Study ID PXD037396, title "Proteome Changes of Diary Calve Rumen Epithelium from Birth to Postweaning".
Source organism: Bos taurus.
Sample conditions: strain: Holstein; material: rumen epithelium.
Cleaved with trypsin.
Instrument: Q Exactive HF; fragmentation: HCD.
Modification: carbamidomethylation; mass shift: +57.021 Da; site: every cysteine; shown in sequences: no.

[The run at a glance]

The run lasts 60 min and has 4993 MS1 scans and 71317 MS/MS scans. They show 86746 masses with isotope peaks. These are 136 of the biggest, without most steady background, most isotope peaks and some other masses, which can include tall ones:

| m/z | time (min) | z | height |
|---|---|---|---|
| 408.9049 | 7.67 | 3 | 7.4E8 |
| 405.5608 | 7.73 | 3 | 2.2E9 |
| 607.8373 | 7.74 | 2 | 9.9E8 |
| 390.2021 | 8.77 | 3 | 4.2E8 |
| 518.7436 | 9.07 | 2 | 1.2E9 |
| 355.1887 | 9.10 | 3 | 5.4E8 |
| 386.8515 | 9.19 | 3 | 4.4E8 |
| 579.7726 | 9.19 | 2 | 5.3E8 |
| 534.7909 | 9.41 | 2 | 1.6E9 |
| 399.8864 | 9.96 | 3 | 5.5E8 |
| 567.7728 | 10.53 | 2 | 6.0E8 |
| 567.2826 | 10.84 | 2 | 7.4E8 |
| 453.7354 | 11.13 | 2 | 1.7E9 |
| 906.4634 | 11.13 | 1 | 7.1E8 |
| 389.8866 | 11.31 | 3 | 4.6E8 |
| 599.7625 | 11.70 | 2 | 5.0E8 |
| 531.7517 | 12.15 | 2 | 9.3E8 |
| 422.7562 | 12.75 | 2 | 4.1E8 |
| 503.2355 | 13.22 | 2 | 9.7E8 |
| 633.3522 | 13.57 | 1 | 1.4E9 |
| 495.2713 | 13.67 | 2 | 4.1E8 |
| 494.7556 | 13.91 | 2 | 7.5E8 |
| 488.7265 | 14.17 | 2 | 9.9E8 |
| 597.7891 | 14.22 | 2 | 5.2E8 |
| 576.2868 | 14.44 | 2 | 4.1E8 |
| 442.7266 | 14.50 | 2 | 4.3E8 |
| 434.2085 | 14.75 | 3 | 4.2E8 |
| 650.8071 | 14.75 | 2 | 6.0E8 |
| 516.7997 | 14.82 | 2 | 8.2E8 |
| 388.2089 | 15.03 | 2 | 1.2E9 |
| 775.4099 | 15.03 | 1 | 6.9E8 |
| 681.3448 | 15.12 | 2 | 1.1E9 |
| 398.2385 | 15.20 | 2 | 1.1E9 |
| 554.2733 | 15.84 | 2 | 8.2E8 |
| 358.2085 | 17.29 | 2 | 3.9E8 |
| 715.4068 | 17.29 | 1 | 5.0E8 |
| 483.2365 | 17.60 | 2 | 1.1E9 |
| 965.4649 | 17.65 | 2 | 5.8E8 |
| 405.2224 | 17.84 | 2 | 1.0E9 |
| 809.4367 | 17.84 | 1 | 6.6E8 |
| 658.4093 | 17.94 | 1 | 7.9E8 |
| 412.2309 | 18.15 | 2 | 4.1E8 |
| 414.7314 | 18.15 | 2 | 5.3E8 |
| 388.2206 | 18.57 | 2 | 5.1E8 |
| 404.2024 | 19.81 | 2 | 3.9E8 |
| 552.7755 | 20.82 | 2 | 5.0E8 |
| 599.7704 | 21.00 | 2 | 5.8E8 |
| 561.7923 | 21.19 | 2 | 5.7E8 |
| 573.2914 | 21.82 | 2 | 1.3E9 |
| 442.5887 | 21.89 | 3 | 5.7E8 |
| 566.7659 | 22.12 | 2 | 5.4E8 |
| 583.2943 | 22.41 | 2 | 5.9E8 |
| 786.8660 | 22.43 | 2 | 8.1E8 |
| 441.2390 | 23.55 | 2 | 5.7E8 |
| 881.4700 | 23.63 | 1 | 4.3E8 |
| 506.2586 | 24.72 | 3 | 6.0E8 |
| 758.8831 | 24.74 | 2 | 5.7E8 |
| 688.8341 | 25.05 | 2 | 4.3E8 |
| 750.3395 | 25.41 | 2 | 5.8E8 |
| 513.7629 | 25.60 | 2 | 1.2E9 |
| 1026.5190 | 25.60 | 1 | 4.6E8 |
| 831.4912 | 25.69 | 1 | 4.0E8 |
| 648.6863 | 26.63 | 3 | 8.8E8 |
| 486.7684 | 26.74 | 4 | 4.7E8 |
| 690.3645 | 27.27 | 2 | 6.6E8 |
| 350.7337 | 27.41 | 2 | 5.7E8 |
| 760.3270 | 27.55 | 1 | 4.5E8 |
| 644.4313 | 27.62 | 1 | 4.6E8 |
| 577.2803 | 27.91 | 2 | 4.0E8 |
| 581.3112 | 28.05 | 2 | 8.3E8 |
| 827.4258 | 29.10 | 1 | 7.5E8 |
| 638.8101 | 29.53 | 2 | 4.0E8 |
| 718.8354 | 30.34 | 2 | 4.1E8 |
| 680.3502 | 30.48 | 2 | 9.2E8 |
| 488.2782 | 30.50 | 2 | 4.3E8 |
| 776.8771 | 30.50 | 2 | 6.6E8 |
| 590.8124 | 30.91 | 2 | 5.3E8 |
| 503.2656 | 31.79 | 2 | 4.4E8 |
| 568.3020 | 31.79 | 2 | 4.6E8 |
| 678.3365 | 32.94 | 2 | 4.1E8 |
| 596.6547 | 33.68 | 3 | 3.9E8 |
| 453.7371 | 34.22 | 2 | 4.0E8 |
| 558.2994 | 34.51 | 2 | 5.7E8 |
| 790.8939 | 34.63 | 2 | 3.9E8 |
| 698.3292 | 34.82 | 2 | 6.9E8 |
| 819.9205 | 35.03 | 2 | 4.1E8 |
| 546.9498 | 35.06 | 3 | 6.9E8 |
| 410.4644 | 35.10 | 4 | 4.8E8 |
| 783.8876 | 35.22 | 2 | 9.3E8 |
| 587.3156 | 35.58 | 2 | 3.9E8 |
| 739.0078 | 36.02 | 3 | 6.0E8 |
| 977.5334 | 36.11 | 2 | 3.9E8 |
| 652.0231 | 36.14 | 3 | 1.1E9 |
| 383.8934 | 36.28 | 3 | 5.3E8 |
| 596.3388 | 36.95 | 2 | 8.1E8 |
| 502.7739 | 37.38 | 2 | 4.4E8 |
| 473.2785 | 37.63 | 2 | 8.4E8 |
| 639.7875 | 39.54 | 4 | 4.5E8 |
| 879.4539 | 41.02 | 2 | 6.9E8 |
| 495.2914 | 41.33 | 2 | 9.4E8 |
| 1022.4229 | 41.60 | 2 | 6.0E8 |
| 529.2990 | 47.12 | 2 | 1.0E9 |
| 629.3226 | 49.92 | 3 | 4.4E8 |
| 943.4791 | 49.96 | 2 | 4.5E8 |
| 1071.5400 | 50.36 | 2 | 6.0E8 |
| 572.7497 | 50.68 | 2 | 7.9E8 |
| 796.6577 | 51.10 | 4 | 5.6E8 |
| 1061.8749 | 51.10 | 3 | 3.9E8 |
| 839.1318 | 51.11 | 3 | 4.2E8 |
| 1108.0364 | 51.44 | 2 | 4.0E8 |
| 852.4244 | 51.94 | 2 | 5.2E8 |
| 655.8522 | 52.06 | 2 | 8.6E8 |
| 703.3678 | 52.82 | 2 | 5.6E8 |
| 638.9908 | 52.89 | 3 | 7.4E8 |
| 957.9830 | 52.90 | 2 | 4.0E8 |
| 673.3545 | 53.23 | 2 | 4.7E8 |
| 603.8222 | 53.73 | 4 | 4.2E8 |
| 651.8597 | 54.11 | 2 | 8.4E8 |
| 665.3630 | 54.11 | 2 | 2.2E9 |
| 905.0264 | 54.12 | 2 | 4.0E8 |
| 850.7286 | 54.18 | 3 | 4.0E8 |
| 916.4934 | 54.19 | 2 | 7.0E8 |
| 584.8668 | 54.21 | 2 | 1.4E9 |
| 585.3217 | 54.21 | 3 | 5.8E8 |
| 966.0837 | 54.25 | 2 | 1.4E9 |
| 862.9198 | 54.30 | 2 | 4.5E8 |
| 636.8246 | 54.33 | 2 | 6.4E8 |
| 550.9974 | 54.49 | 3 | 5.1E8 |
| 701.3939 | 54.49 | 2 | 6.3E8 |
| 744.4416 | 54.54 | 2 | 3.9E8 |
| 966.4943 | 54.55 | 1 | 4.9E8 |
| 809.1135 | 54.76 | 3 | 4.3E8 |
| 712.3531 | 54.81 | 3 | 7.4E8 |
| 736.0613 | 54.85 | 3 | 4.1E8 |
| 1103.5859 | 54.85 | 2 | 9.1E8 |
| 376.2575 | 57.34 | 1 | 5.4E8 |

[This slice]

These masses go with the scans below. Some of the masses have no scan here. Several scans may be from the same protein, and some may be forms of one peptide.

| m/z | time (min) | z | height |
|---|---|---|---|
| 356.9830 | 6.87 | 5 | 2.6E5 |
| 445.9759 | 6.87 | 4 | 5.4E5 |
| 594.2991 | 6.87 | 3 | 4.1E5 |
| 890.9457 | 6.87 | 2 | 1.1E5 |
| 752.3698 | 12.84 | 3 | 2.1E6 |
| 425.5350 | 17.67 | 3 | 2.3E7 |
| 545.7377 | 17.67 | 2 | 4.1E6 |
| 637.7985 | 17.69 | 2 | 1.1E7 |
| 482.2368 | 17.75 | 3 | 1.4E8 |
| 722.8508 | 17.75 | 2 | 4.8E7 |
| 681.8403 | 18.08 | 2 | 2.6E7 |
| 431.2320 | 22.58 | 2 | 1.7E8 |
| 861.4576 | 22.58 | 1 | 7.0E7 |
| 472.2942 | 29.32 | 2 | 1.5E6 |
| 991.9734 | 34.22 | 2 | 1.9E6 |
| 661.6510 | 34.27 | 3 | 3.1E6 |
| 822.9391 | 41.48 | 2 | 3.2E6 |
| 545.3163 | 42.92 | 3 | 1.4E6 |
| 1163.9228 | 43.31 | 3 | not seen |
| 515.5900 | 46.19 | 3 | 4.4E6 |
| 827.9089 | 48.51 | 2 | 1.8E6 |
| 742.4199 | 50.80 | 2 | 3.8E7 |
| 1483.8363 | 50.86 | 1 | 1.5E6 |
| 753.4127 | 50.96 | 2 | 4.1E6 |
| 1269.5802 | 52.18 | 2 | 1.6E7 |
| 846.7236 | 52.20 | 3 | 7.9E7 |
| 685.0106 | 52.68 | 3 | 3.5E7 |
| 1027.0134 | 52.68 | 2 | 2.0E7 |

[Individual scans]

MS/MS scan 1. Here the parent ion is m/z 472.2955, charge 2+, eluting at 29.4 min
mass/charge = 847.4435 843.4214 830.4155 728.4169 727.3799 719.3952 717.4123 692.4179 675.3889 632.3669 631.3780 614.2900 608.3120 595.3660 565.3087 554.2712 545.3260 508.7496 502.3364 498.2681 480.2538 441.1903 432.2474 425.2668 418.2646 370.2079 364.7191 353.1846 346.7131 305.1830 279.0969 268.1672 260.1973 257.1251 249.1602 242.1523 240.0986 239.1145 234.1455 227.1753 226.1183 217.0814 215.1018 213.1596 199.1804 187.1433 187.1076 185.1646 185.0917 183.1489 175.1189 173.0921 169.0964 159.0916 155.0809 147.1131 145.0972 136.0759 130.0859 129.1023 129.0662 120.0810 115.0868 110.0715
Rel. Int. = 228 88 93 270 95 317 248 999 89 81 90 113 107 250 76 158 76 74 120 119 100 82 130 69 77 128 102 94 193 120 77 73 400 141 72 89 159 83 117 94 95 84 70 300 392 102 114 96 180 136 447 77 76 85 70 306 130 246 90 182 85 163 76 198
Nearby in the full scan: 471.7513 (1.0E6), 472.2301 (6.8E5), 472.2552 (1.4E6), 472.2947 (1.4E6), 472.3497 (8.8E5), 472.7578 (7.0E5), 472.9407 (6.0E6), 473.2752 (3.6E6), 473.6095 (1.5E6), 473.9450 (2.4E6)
Marked peaks: 147.1131 is y1 +K; 260.1973 is y2 +I; 432.2474 is y4 +N(+0.98)G; 545.3260 is y5 +I; 717.4123 is y7 +TA; 227.1753 is b2 +II; 129.1023 is y1-18; 130.0859 is y1-17; 199.1804 is a2
Likeliest peptide: IITAIN(+0.98)GIK
Confidence: 75%
Alternatives: ILTALTSPK, probability 20%
The fragments do not clearly separate these candidates.

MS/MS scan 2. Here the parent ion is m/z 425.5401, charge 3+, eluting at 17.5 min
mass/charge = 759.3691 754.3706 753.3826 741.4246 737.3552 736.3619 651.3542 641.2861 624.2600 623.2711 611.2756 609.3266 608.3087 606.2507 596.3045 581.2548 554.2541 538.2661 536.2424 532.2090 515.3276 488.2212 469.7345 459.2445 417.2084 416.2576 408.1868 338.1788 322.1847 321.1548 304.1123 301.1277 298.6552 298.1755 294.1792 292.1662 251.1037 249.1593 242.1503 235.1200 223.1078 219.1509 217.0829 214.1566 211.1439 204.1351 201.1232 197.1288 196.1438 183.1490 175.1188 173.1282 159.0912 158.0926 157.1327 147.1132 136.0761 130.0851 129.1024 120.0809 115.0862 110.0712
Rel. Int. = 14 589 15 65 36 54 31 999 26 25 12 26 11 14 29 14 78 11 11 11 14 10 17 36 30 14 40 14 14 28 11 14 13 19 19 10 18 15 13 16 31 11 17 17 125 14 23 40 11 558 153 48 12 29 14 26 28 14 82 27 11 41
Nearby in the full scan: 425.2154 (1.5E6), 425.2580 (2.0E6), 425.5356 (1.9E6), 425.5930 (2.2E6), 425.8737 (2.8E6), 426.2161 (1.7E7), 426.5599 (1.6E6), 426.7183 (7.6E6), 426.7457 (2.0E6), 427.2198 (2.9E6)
Marked peaks: 175.1188 is y1 +R; 322.1847 is y2 +F; 459.2445 is y3 +H; 596.3045 is y4 +H; 298.6552 is y4^2; 759.3691 is y5 +Y; 488.2212 is y7^2 +SE; 581.2548 is y9^2 +AD; 158.0926 is y1-17; 157.1327 is a2; 110.0712 is immonium H; 120.0809 is immonium F; 136.0761 is immonium Y
Likeliest peptide: IADSEYHHFR
Confidence: 90%

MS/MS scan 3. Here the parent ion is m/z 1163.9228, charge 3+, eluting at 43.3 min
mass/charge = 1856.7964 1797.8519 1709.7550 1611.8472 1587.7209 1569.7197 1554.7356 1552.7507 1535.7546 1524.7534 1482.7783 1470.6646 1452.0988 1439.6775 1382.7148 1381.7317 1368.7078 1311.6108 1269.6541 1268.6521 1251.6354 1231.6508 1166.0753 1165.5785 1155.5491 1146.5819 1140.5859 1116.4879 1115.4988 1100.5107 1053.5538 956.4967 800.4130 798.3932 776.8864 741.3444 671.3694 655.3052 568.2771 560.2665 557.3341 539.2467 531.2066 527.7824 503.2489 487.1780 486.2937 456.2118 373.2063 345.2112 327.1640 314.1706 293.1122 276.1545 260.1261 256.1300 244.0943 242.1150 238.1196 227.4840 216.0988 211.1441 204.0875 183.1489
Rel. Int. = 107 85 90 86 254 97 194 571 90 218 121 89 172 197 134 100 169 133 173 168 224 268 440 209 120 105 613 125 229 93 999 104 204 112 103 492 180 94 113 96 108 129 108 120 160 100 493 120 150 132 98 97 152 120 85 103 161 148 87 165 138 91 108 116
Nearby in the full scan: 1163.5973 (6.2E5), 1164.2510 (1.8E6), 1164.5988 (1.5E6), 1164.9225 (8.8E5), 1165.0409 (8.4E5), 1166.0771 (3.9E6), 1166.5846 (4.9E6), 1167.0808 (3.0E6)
Marked peaks: 276.1545 is y2 +EK; 486.2937 is y4 +PI; 557.3341 is y5 +A; 671.3694 is y6 +N; 800.4130 is y7 +E; 956.4967 is y9 +GV; 1053.5538 is y10 +P; 1140.5859 is y11 +S; 1268.6521 is y12 +Q; 1381.7317 is y13 +L; 1482.7783 is y14 +T; 1611.8472 is y15 +E; 244.0943 is b2 +NE; 487.1780 is b4 +NE; 1115.4988 is b9; 1311.6108 is b11 +PV; 1439.6775 is b12 +Q; 1552.7507 is b13 +L; 776.8864 is b13^2; 1251.6354 is y12-17; 1535.7546 is b13-17; 216.0988 is a2; 183.1489 is internal LP-28; 211.1441 is internal LP; 238.1196 is internal PSA-18; 242.1150 is internal SPG; 256.1300 is internal PSA; 327.1640 is internal PSAA; 456.2118 is internal PSAAE; 1269.6541 is y12 M+1
Likeliest peptide: NENEETLERPVQLPSAAETLQSPGVENAPIEK
Confidence: 99%

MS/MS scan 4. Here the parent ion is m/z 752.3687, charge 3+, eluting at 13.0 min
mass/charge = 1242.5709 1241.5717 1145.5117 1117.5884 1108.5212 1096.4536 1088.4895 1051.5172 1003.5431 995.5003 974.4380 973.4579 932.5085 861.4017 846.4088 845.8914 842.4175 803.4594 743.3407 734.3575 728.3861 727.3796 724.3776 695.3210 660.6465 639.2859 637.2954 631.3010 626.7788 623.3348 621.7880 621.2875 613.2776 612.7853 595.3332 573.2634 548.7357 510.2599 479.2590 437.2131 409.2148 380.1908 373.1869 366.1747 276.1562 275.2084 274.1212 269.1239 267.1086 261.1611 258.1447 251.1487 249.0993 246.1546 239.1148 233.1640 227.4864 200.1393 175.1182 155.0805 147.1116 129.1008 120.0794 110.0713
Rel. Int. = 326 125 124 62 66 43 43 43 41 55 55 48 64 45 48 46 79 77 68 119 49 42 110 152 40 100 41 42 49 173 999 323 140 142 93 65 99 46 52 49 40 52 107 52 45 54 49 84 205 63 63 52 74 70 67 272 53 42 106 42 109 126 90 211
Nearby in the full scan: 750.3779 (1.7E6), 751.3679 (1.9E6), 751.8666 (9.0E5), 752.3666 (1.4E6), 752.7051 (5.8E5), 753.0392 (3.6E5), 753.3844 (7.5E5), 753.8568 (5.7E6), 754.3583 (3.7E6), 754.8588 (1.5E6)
Marked peaks: 147.1116 is y1 +K; 276.1562 is y2 +E; 803.4594 is y7; 932.5085 is y8 +E; 1003.5431 is y9 +A; 1117.5884 is y10 +N; 845.8914 is y15^2; 267.1086 is b2 +HE; 366.1747 is b3 +V; 437.2131 is b4 +A; 626.7788 is b11^2; 129.1008 is y1-18; 258.1447 is y2-18; 249.0993 is b2-18; 239.1148 is a2; 110.0713 is immonium H
Likeliest peptide: HEVAKPEMSENAETANKIEK
Confidence: 99%

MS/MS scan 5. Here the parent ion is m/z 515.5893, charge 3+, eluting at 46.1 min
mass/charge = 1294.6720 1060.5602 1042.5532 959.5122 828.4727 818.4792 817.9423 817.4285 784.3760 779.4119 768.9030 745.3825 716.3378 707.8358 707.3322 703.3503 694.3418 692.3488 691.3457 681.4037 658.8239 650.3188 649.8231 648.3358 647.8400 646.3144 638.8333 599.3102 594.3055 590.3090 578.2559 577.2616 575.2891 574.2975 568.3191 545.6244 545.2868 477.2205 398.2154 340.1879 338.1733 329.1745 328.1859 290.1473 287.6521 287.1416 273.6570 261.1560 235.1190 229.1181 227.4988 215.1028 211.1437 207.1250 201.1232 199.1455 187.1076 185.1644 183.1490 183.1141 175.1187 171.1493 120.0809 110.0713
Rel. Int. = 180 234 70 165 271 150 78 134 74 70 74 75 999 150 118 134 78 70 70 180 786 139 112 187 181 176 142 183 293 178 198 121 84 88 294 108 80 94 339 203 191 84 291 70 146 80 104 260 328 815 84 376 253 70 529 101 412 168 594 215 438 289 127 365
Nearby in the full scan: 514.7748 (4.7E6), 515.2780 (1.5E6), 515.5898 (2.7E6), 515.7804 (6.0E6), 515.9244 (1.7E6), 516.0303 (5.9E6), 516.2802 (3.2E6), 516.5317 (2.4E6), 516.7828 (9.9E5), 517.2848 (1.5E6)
Marked peaks: nothing assigned
Likeliest peptide: no peptide assigned

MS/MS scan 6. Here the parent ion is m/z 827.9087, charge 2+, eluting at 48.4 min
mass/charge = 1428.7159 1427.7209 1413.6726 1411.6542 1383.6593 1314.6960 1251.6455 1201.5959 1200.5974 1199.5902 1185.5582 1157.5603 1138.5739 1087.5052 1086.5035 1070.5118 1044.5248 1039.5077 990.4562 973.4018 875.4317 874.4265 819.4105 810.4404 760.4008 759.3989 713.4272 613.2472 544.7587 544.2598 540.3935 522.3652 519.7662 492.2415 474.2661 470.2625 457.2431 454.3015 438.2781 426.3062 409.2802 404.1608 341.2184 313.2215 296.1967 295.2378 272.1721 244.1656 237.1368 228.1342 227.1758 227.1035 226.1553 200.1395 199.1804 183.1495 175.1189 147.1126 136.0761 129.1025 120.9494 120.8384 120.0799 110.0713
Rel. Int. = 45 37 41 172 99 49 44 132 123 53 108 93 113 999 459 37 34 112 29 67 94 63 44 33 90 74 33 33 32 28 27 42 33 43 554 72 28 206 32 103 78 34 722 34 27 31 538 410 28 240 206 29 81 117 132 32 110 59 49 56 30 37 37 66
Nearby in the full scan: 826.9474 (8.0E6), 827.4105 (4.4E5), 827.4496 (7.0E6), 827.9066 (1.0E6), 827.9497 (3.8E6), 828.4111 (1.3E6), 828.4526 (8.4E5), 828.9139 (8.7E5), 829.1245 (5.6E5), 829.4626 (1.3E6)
Marked peaks: 147.1126 is y1 +K; 244.1656 is y2 +P; 470.2625 is y4 +PE; 1039.5077 is y9; 1138.5739 is y10 +V; 1251.6455 is y11 +L; 404.1608 is b4; 973.4018 is b9; 1086.5035 is b10 +L; 1185.5582 is b11 +V; 1411.6542 is b13 +PE; 129.1025 is y1-18; 226.1553 is y2-18; 1157.5603 is a11; 1383.6593 is a13; 136.0761 is immonium Y
Likeliest peptide: GMNTLVGYDLVPEPK with a sodium ion in place of a proton (+21.982 Da); the site is not settled
Confidence: 90%

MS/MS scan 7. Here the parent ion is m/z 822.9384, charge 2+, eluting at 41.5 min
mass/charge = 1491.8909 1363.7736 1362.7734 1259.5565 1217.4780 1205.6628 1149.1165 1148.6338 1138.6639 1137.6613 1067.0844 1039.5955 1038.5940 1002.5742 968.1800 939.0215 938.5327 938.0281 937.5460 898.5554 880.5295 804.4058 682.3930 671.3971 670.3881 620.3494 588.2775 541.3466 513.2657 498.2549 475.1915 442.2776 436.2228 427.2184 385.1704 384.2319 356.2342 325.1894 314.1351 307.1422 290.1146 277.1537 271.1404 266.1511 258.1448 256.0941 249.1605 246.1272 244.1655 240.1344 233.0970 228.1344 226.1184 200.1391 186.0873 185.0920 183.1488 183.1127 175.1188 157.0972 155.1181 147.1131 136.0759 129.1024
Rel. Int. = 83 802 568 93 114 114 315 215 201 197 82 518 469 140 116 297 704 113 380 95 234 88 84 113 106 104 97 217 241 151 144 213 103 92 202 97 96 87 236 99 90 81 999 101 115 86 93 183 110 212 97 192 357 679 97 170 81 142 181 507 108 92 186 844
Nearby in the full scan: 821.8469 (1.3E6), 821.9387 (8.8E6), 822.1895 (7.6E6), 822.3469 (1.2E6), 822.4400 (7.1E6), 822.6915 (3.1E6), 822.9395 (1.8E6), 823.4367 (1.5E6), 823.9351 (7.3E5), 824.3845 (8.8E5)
Marked peaks: 147.1131 is y1 +K; 244.1655 is y2 +P; 671.3971 is y7; 129.1024 is y1-18; 384.2319 is y8-17^2; 880.5295 is y9-18; 233.0970 is a2
Likeliest peptide: EMANSTLNLVVTGAPK
Confidence: 60%
Alternatives: anything else, probability 40%

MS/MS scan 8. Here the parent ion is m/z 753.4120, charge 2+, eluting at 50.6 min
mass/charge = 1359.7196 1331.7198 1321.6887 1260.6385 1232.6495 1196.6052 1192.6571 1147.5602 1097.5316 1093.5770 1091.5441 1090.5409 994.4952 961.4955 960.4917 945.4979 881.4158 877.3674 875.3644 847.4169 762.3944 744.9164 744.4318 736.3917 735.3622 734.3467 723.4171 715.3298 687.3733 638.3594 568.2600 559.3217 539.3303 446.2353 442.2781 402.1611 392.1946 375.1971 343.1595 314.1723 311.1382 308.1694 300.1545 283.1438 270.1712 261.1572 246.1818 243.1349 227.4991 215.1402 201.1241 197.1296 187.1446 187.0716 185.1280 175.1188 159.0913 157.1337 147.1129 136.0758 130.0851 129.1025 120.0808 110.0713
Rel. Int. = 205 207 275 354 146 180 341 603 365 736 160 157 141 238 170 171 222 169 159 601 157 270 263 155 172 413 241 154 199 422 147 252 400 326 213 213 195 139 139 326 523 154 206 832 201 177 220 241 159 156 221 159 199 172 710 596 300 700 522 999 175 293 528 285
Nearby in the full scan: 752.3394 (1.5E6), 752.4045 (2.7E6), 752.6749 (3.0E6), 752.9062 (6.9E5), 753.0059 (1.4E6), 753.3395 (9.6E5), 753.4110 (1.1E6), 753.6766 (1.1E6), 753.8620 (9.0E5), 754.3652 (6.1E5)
Marked peaks: 147.1129 is y1 +K; 246.1818 is y2 +V; 1093.5770 is y10; 1192.6571 is y11 +V; 1321.6887 is y12 +E; 185.1280 is b2 +AL; 314.1723 is b3 +E; 1147.5602 is b11; 1260.6385 is b12 +L; 1359.7196 is b13 +V; 129.1025 is y1-18; 130.0851 is y1-17; 157.1337 is a2; 1232.6495 is a12; 1331.7198 is a13; 343.1595 is internal EVGG
Likeliest peptide: ALEVGGDLQLELVK plus a sodium ion in place of a proton (+21.982 Da), site not determined
Confidence: 40%
Alternatives: anything else, probability 60%

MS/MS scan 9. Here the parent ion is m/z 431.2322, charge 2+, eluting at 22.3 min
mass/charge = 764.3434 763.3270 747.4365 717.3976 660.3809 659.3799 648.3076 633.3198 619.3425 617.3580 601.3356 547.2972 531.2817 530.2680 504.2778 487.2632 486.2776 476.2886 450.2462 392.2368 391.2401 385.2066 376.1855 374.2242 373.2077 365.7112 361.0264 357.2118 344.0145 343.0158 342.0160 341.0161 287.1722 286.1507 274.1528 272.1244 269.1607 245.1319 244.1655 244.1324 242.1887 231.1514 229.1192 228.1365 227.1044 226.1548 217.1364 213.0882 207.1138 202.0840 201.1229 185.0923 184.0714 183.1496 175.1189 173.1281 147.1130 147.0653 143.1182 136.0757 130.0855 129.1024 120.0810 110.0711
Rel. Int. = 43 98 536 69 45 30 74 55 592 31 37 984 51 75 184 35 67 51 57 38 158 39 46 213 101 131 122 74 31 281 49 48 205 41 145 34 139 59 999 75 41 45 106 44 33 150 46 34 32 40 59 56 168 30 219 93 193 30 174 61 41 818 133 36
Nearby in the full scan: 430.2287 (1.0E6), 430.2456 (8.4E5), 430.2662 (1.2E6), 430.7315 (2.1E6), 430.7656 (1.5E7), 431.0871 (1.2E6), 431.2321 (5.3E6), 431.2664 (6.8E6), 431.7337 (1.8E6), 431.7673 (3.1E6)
Marked peaks: 175.1189 is y1 +R; 450.2462 is y3 +FQ; 547.2972 is y4 +P; 274.1528 is y4^2; 660.3809 is y5 +I; 717.3976 is y6 +G; 202.0840 is b3 +GSG; 286.1507 is y2-17; 530.2680 is y4-17; 184.0714 is b3-18; 120.0810 is immonium F
Likeliest peptide: GSGIPFQR
Confidence: 99%

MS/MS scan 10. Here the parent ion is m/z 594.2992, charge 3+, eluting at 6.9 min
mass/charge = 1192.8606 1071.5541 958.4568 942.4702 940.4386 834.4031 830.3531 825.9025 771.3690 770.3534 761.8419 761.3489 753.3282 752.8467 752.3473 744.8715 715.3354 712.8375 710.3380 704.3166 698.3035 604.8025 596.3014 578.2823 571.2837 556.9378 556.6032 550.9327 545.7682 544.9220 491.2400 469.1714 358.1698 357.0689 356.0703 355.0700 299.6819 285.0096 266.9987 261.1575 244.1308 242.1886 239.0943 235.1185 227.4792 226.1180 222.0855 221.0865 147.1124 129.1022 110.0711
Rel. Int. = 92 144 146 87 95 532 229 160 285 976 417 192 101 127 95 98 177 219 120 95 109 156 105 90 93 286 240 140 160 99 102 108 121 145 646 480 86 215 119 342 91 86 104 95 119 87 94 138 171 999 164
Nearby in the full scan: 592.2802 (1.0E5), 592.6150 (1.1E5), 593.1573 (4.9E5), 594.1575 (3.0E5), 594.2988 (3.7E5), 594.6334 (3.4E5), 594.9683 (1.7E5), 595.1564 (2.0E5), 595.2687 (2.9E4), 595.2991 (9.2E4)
Marked peaks: 147.1124 is y1 +K; 261.1575 is y2 +N; 491.2400 is y4 +TE; 578.2823 is y5 +S; 715.3354 is y6 +H; 358.1698 is y6^2; 830.3531 is y7 +D; 958.4568 is y8 +K; 1071.5541 is y9 +L; 604.8025 is y10^2 +H; 712.8375 is y12^2 +SE; 770.3534 is y13^2 +D; 834.4031 is y14^2 +K; 556.6032 is y14^3; 242.1886 is b2 +IK; 710.3380 is b6; 129.1022 is y1-18; 244.1308 is y2-17; 698.3035 is y6-17; 940.4386 is y8-18; 596.3014 is y10-17^2; 704.3166 is y12-17^2; 761.3489 is y13-18^2; 761.8419 is y13-17^2; 825.9025 is y14-17^2; 752.3473 is b13-17^2; 110.0711 is immonium H; 556.9378 is y14^3 M+1; 752.8467 is b13-17^2 M+1
Likeliest peptide: IKDSEHLKDHSTENK
Confidence: 99%

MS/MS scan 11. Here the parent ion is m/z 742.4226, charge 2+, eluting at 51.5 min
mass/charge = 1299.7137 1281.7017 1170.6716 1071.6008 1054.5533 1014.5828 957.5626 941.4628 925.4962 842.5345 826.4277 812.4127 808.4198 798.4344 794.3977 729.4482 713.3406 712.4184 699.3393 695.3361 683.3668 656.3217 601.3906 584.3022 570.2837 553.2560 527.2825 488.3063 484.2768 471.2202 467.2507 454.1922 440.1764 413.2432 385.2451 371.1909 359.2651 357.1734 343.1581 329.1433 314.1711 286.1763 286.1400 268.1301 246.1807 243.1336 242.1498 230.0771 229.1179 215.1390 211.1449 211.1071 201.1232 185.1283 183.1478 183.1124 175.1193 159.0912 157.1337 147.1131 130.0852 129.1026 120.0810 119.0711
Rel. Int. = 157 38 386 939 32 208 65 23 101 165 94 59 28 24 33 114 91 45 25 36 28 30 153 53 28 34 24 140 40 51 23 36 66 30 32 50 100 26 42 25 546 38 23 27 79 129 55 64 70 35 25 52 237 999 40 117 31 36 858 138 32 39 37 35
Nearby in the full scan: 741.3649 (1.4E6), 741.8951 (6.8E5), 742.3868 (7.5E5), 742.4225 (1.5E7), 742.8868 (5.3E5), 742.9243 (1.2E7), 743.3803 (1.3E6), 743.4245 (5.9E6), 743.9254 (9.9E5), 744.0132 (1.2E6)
Marked peaks: 147.1131 is y1 +K; 246.1807 is y2 +V; 359.2651 is y3 +L; 488.3063 is y4 +E; 601.3906 is y5 +L; 729.4482 is y6 +Q; 842.5345 is y7 +L; 957.5626 is y8 +D; 1014.5828 is y9 +G; 1071.6008 is y10 +G; 1170.6716 is y11 +V; 1299.7137 is y12 +E; 185.1283 is b2 +AL; 314.1711 is b3 +E; 413.2432 is b4 +V; 527.2825 is b6 +GG; 129.1026 is y1-18; 130.0852 is y1-17; 712.4184 is y6-17; 1281.7017 is y12-18; 157.1337 is a2; 286.1763 is a3; 385.2451 is a4; 201.1232 is internal EV-28; 211.1071 is internal EV-18; 215.1390 is internal LE-28; 229.1179 is internal EV; 230.0771 is internal GGD; 242.1498 is internal LQ; 243.1336 is internal LE; 268.1301 is internal EVG-18; 286.1400 is internal EVG; 329.1433 is internal VGGD; 343.1581 is internal EVGG; 371.1909 is internal QLE; 484.2768 is internal LQLE
Likeliest peptide: ALEVGGDLQLELVK
Confidence: 99%

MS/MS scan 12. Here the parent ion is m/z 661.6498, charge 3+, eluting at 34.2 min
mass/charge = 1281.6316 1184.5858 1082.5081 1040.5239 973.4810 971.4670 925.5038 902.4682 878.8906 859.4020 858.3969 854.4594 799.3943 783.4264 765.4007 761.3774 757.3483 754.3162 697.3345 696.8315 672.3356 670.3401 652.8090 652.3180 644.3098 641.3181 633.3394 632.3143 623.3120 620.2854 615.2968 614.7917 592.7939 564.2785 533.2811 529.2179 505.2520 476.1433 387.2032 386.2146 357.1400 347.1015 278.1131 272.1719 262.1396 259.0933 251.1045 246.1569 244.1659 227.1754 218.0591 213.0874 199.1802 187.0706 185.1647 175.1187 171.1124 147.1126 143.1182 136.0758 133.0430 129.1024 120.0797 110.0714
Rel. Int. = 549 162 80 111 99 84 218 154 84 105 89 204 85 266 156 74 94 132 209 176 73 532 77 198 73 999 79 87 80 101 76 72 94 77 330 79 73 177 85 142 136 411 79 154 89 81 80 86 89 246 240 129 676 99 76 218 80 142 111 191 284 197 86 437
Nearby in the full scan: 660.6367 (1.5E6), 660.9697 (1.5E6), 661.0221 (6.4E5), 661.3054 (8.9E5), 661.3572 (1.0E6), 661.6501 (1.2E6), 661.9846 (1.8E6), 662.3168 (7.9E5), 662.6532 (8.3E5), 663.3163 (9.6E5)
Marked peaks: 175.1187 is y1 +R; 272.1719 is y2 +P; 386.2146 is y3 +N; 533.2811 is y4 +F; 670.3401 is y5 +H; 783.4264 is y6 +L; 854.4594 is y7 +A; 925.5038 is y8 +A; 1040.5239 is y9 +D; 564.2785 is y10^2 +S; 1184.5858 is y11 +G; 592.7939 is y11^2; 1281.6316 is y12 +P; 641.3181 is y12^2; 878.8906 is y16^2; 227.1754 is b2 +LL; 387.2032 is b3 +C; 632.3143 is y12-18^2; 696.8315 is y13-18^2; 697.3345 is y13-17^2; 199.1802 is a2; 187.0706 is internal GE; 218.0591 is internal CG; 259.0933 is internal EE; 347.1015 is internal CGE; 357.1400 is internal PGSD; 476.1433 is internal CGEE; 110.0714 is immonium H; 120.0797 is immonium F; 133.0430 is immonium C(cam)
Likeliest peptide: LLCGEEPGSDAALHFNPR
Confidence: 99%

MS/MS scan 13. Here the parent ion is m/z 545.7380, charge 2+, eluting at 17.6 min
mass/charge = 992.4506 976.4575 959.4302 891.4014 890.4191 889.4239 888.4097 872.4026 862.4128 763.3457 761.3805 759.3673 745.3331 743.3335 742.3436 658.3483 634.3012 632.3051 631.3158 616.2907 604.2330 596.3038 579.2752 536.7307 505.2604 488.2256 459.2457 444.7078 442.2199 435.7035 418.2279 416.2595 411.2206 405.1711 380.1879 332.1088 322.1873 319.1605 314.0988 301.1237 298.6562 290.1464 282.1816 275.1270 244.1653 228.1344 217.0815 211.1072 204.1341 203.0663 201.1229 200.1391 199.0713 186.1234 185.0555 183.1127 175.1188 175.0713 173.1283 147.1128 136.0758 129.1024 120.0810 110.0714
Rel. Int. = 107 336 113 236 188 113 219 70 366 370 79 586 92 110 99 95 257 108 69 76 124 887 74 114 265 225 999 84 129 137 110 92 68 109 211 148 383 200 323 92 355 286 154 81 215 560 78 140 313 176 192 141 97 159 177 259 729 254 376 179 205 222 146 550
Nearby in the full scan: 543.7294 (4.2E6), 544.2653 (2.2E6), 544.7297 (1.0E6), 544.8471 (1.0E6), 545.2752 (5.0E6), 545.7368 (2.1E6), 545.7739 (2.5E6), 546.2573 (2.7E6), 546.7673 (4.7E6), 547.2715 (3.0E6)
Relative to scan 2, this peptide measures about 184.14 Da lighter. The two peak together, so the shorter may have broken off the longer in the ion source. Recurring here: that scan's y1, y2, y3, y4, y4^2, y5 and y7^2.
Marked peaks: 175.1188 is y1 +R; 322.1873 is y2 +F; 459.2457 is y3 +H; 596.3038 is y4 +H; 298.6562 is y4^2; 759.3673 is y5 +Y; 380.1879 is y5^2; 888.4097 is y6 +E; 444.7078 is y6^2; 488.2256 is y7^2 +S; 203.0663 is b2 +DS; 332.1088 is b3 +E; 442.2199 is y3-17; 579.2752 is y4-17; 290.1464 is y4-17^2; 742.3436 is y5-17; 435.7035 is y6-18^2; 185.0555 is b2-18; 314.0988 is b3-18; 175.0713 is a2; 536.7307 is parent-18^2; 199.0713 is internal SE-18; 217.0815 is internal SE; 275.1270 is internal HH; 110.0714 is immonium H; 120.0810 is immonium F; 136.0758 is immonium Y
Likeliest peptide: DSEYHHFR
Confidence: 99%

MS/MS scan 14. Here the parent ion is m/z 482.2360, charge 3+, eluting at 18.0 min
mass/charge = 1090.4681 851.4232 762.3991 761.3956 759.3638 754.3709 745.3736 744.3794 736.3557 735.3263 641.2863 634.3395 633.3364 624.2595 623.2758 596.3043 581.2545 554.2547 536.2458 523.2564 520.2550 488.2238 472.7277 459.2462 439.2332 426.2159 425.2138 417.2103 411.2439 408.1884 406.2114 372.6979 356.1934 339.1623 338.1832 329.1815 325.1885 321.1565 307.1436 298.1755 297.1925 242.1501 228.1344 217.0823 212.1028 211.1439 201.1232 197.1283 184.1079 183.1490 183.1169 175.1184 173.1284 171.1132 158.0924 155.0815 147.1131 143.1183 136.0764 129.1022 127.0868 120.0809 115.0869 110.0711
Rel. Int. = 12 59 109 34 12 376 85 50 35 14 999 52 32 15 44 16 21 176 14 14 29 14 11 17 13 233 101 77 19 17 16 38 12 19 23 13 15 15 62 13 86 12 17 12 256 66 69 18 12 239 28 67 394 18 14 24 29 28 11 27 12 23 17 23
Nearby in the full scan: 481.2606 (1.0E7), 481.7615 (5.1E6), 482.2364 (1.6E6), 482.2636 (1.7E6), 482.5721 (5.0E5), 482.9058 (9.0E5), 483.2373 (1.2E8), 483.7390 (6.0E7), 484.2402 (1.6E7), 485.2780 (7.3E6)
Against scan 2, this peptide measures about 170.09 Da heavier. Recurring here: scan 2's y1, y3, y4, y5, y7^2 and y9^2.
Marked peaks: 175.1184 is y1 +R; 459.2462 is y3 +HF; 596.3043 is y4 +H; 759.3638 is y5 +Y; 488.2238 is y7^2 +SE; 1090.4681 is y8 +D; 581.2545 is y9^2 +A; 171.1132 is b2 +AV; 158.0924 is y1-17; 143.1183 is a2; 110.0711 is immonium H; 120.0809 is immonium F; 136.0764 is immonium Y
Likeliest peptide: AVIADSEYHHFR
Confidence: 90%
Probably mixed in: TVQLNVCK, charge 2, m/z 481.26; its peaks: 147.1131 is y1; 201.1232 is b2; 307.1436 is y2; 329.1815 is b3; 406.2114 is y3; 520.2550 is y4; 633.3364 is y5; 761.3956 is y6

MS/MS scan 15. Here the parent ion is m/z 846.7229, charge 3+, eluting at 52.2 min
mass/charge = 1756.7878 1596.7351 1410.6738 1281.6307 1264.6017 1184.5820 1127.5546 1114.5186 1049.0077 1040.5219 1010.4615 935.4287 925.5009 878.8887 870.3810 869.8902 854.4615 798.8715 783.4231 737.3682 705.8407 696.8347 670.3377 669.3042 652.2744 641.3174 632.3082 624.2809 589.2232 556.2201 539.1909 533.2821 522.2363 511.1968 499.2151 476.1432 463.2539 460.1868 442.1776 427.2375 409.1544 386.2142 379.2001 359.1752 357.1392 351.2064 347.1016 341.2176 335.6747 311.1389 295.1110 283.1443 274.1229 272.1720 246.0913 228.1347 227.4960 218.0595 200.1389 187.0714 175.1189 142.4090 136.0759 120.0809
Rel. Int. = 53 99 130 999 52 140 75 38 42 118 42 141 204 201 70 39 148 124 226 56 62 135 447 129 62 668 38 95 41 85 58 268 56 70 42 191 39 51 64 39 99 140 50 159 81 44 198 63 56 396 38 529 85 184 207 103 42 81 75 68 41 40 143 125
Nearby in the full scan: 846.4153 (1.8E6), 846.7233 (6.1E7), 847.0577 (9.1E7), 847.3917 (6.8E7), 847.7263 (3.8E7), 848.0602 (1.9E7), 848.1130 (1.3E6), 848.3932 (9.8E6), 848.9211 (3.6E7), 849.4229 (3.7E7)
Relative to scan 12, the neutral mass is about 555.22 Da heavier. Shared peaks include that scan's y6, y7, y8, y9, y11, y12, y12^2 and y16^2.
Marked peaks: 175.1189 is y1 +R; 272.1720 is y2 +P; 386.2142 is y3 +N; 533.2821 is y4 +F; 670.3377 is y5 +H; 335.6747 is y5^2; 783.4231 is y6 +L; 854.4615 is y7 +A; 925.5009 is y8 +A; 463.2539 is y8^2; 1040.5219 is y9 +D; 1127.5546 is y10 +S; 1184.5820 is y11 +G; 1281.6307 is y12 +P; 641.3174 is y12^2; 1410.6738 is y13 +E; 705.8407 is y13^2; 1596.7351 is y15 +GE; 798.8715 is y15^2; 1756.7878 is y16 +C; 878.8887 is y16^2; 935.4287 is y17^2 +L; 1114.5186 is y20^2 +MNL; 311.1389 is b2 +FY; 442.1776 is b3 +M; 556.2201 is b4 +N; 669.3042 is b5 +L; 1264.6017 is y12-17; 632.3082 is y12-18^2; 696.8347 is y13-18^2; 869.8902 is y16-18^2; 870.3810 is y16-17^2; 539.1909 is b4-17; 652.2744 is b5-17; 283.1443 is a2; 187.0714 is internal GE; 200.1389 is internal NL-28; 218.0595 is internal CG; 228.1347 is internal NL; 246.0913 is internal MN; 274.1229 is internal LC; 295.1110 is internal YM; 341.2176 is internal NLL; 347.1016 is internal CGE; 357.1392 is internal PGSD; 359.1752 is internal MNL; 409.1544 is internal YMN; 460.1868 is internal LCGE; 476.1432 is internal CGEE; 499.2151 is internal PGSDAA; 522.2363 is internal YMNL; 120.0809 is immonium F; 136.0759 is immonium Y
Likeliest peptide: FYMNLLCGEEPGSDAALHFNPR
Confidence: 99%

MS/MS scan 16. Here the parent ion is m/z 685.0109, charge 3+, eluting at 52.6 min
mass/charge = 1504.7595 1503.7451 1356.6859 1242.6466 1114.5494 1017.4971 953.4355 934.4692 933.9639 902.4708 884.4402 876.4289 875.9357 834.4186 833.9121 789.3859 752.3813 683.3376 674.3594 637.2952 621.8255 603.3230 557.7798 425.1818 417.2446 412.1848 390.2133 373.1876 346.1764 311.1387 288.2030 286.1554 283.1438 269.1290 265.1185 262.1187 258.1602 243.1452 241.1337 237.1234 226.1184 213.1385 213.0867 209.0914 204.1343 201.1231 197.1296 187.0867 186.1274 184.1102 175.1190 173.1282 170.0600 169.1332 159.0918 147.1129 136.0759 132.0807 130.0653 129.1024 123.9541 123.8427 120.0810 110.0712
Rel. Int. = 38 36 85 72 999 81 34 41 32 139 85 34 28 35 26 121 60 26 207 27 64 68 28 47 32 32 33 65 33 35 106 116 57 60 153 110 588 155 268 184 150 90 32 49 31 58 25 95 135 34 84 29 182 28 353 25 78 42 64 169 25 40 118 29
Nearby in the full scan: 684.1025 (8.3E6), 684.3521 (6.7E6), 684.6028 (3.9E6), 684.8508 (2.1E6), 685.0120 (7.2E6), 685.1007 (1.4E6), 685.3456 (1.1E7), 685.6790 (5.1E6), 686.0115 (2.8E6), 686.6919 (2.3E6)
Marked peaks: 175.1190 is y1 +R; 288.2030 is y2 +L; 417.2446 is y3 +E; 603.3230 is y4 +W; 674.3594 is y5 +A; 789.3859 is y6 +D; 902.4708 is y7 +I; 1017.4971 is y8 +D; 1114.5494 is y9 +P; 557.7798 is y9^2; 1242.6466 is y10 +K; 621.8255 is y10^2; 1356.6859 is y11 +N; 1503.7451 is y12 +F; 752.3813 is y12^2; 833.9121 is y13^2 +Y; 884.4402 is y14^2 +T; 933.9639 is y15^2 +V; 286.1554 is b2 +WV; 258.1602 is a2; 173.1282 is internal VT-28; 201.1231 is internal VT; 213.0867 is internal PD; 237.1234 is internal TY-28; 243.1452 is internal NK; 262.1187 is internal FN; 265.1185 is internal TY; 283.1438 is internal YF-28; 311.1387 is internal YF; 390.2133 is internal FNK; 412.1848 is internal TYF; 425.1818 is internal YFN; 120.0810 is immonium F; 136.0759 is immonium Y; 159.0918 is immonium W; 834.4186 is y13^2 M+1; 934.4692 is y15^2 M+1; 1504.7595 is y12 M+1
Likeliest peptide: WVTYFNKPDIDAWELR
Confidence: 99%

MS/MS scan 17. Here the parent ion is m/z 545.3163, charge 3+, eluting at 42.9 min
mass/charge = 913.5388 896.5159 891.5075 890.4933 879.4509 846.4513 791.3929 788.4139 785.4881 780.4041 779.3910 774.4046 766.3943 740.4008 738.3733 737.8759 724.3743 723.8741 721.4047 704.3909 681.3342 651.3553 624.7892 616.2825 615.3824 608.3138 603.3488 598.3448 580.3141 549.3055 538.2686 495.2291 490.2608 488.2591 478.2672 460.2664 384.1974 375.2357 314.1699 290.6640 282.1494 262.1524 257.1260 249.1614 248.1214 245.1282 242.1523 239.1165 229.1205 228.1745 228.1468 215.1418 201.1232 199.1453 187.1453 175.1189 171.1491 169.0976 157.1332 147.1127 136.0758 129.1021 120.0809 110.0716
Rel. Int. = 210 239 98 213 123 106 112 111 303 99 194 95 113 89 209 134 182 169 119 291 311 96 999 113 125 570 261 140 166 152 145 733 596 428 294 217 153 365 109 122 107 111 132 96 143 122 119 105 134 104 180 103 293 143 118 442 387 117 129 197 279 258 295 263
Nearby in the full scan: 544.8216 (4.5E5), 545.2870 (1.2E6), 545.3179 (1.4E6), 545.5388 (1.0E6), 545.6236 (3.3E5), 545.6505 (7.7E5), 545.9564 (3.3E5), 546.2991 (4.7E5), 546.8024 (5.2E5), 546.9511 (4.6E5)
Marked peaks: 147.1127 is y1 +K; 615.3824 is y5; 785.4881 is y7 +GI; 913.5388 is y8 +Q; 239.1165 is b2 +HT; 495.2291 is b4 +QQ; 248.1214 is b4^2; 608.3138 is b5 +I; 721.4047 is b6 +I; 129.1021 is y1-18; 598.3448 is y5-17; 896.5159 is y8-17; 110.0716 is immonium H
Likeliest peptide: HTQQIIQGIQQLVK
Confidence: 99%
Probably mixed in: VVDLLAPYAK, charge 2, m/z 544.82; its peaks: 199.1453 is b2; 314.1699 is b3; 478.2672 is y4; 549.3055 is y5; 890.4933 is y8

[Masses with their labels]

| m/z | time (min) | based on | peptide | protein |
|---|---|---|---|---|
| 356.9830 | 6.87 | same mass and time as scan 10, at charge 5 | IKDSEHLKDHSTENK | LIMA1 |
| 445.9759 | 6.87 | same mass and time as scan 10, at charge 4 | IKDSEHLKDHSTENK | LIMA1 |
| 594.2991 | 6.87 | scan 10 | IKDSEHLKDHSTENK | LIMA1 |
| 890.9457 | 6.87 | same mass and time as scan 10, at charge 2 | IKDSEHLKDHSTENK | LIMA1 |
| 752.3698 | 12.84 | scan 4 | HEVAKPEMSENAETANKIEK | LIMA1 |
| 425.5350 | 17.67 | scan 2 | IADSEYHHFR | LGALS7 |
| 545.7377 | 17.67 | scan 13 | DSEYHHFR | LGALS7 |
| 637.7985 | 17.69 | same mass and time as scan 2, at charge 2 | IADSEYHHFR | LGALS7 |
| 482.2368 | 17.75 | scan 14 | AVIADSEYHHFR | LGALS7 |
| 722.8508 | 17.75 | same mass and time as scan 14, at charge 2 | AVIADSEYHHFR | LGALS7 |
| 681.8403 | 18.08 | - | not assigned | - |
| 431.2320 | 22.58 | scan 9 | GSGIPFQR | LGALS7 |
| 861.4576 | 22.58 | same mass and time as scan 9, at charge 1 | GSGIPFQR | LGALS7 |
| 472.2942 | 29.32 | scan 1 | IITAIN(+0.98)GIK (uncertain) | PNPT1, if the peptide is right |
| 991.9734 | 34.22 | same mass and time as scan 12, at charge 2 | LLCGEEPGSDAALHFNPR | LGALS7 |
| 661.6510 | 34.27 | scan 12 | LLCGEEPGSDAALHFNPR | LGALS7 |
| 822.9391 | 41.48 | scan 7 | EMANSTLNLVVTGAPK (uncertain) | PNPT1, if the peptide is right |
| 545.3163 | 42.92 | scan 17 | HTQQIIQGIQQLVK | PNPT1 |
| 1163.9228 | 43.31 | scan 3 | NENEETLERPVQLPSAAETLQSPGVENAPIEK | LIMA1 |
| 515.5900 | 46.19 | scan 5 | not assigned | - |
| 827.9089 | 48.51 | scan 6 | GMNTLVGYDLVPEPK with a sodium ion in place of a proton (+21.982 Da); the site is not settled | COX5A |
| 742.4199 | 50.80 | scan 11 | ALEVGGDLQLELVK | LGALS7 |
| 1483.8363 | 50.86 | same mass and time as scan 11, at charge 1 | ALEVGGDLQLELVK | LGALS7 |
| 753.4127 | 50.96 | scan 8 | ALEVGGDLQLELVK, carrying a sodium ion in place of a proton (+21.982 Da) at an undetermined site (only a guess) | LGALS7, if the peptide is right |
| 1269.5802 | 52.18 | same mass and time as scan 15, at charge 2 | FYMNLLCGEEPGSDAALHFNPR | a variant or close relative of LGALS7 |
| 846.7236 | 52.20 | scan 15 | FYMNLLCGEEPGSDAALHFNPR | a variant or close relative of LGALS7 |
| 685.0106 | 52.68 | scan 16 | WVTYFNKPDIDAWELR | COX5A |
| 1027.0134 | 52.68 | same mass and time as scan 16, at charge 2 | WVTYFNKPDIDAWELR | COX5A |

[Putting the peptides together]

- Scans 2, 9, 11, 12, 13, 14 and 15: 7 peptides of Galectin (LGALS7, A0A3Q1MTP5) or of its close relatives. Scan 8 may belong here too.
- Scans 3, 4 and 10: 3 peptides of LIM domain and actin binding 1 (LIMA1, E1BDU8). These scans cover residues 145-159, 170-189 and 470-501 of its 761 residues.
- Scans 6 and 16: 2 peptides of Cytochrome c oxidase subunit 5A, mitochondrial (COX5A, P00426). These scans cover residues 58-73 and 75-89 of its 152 residues.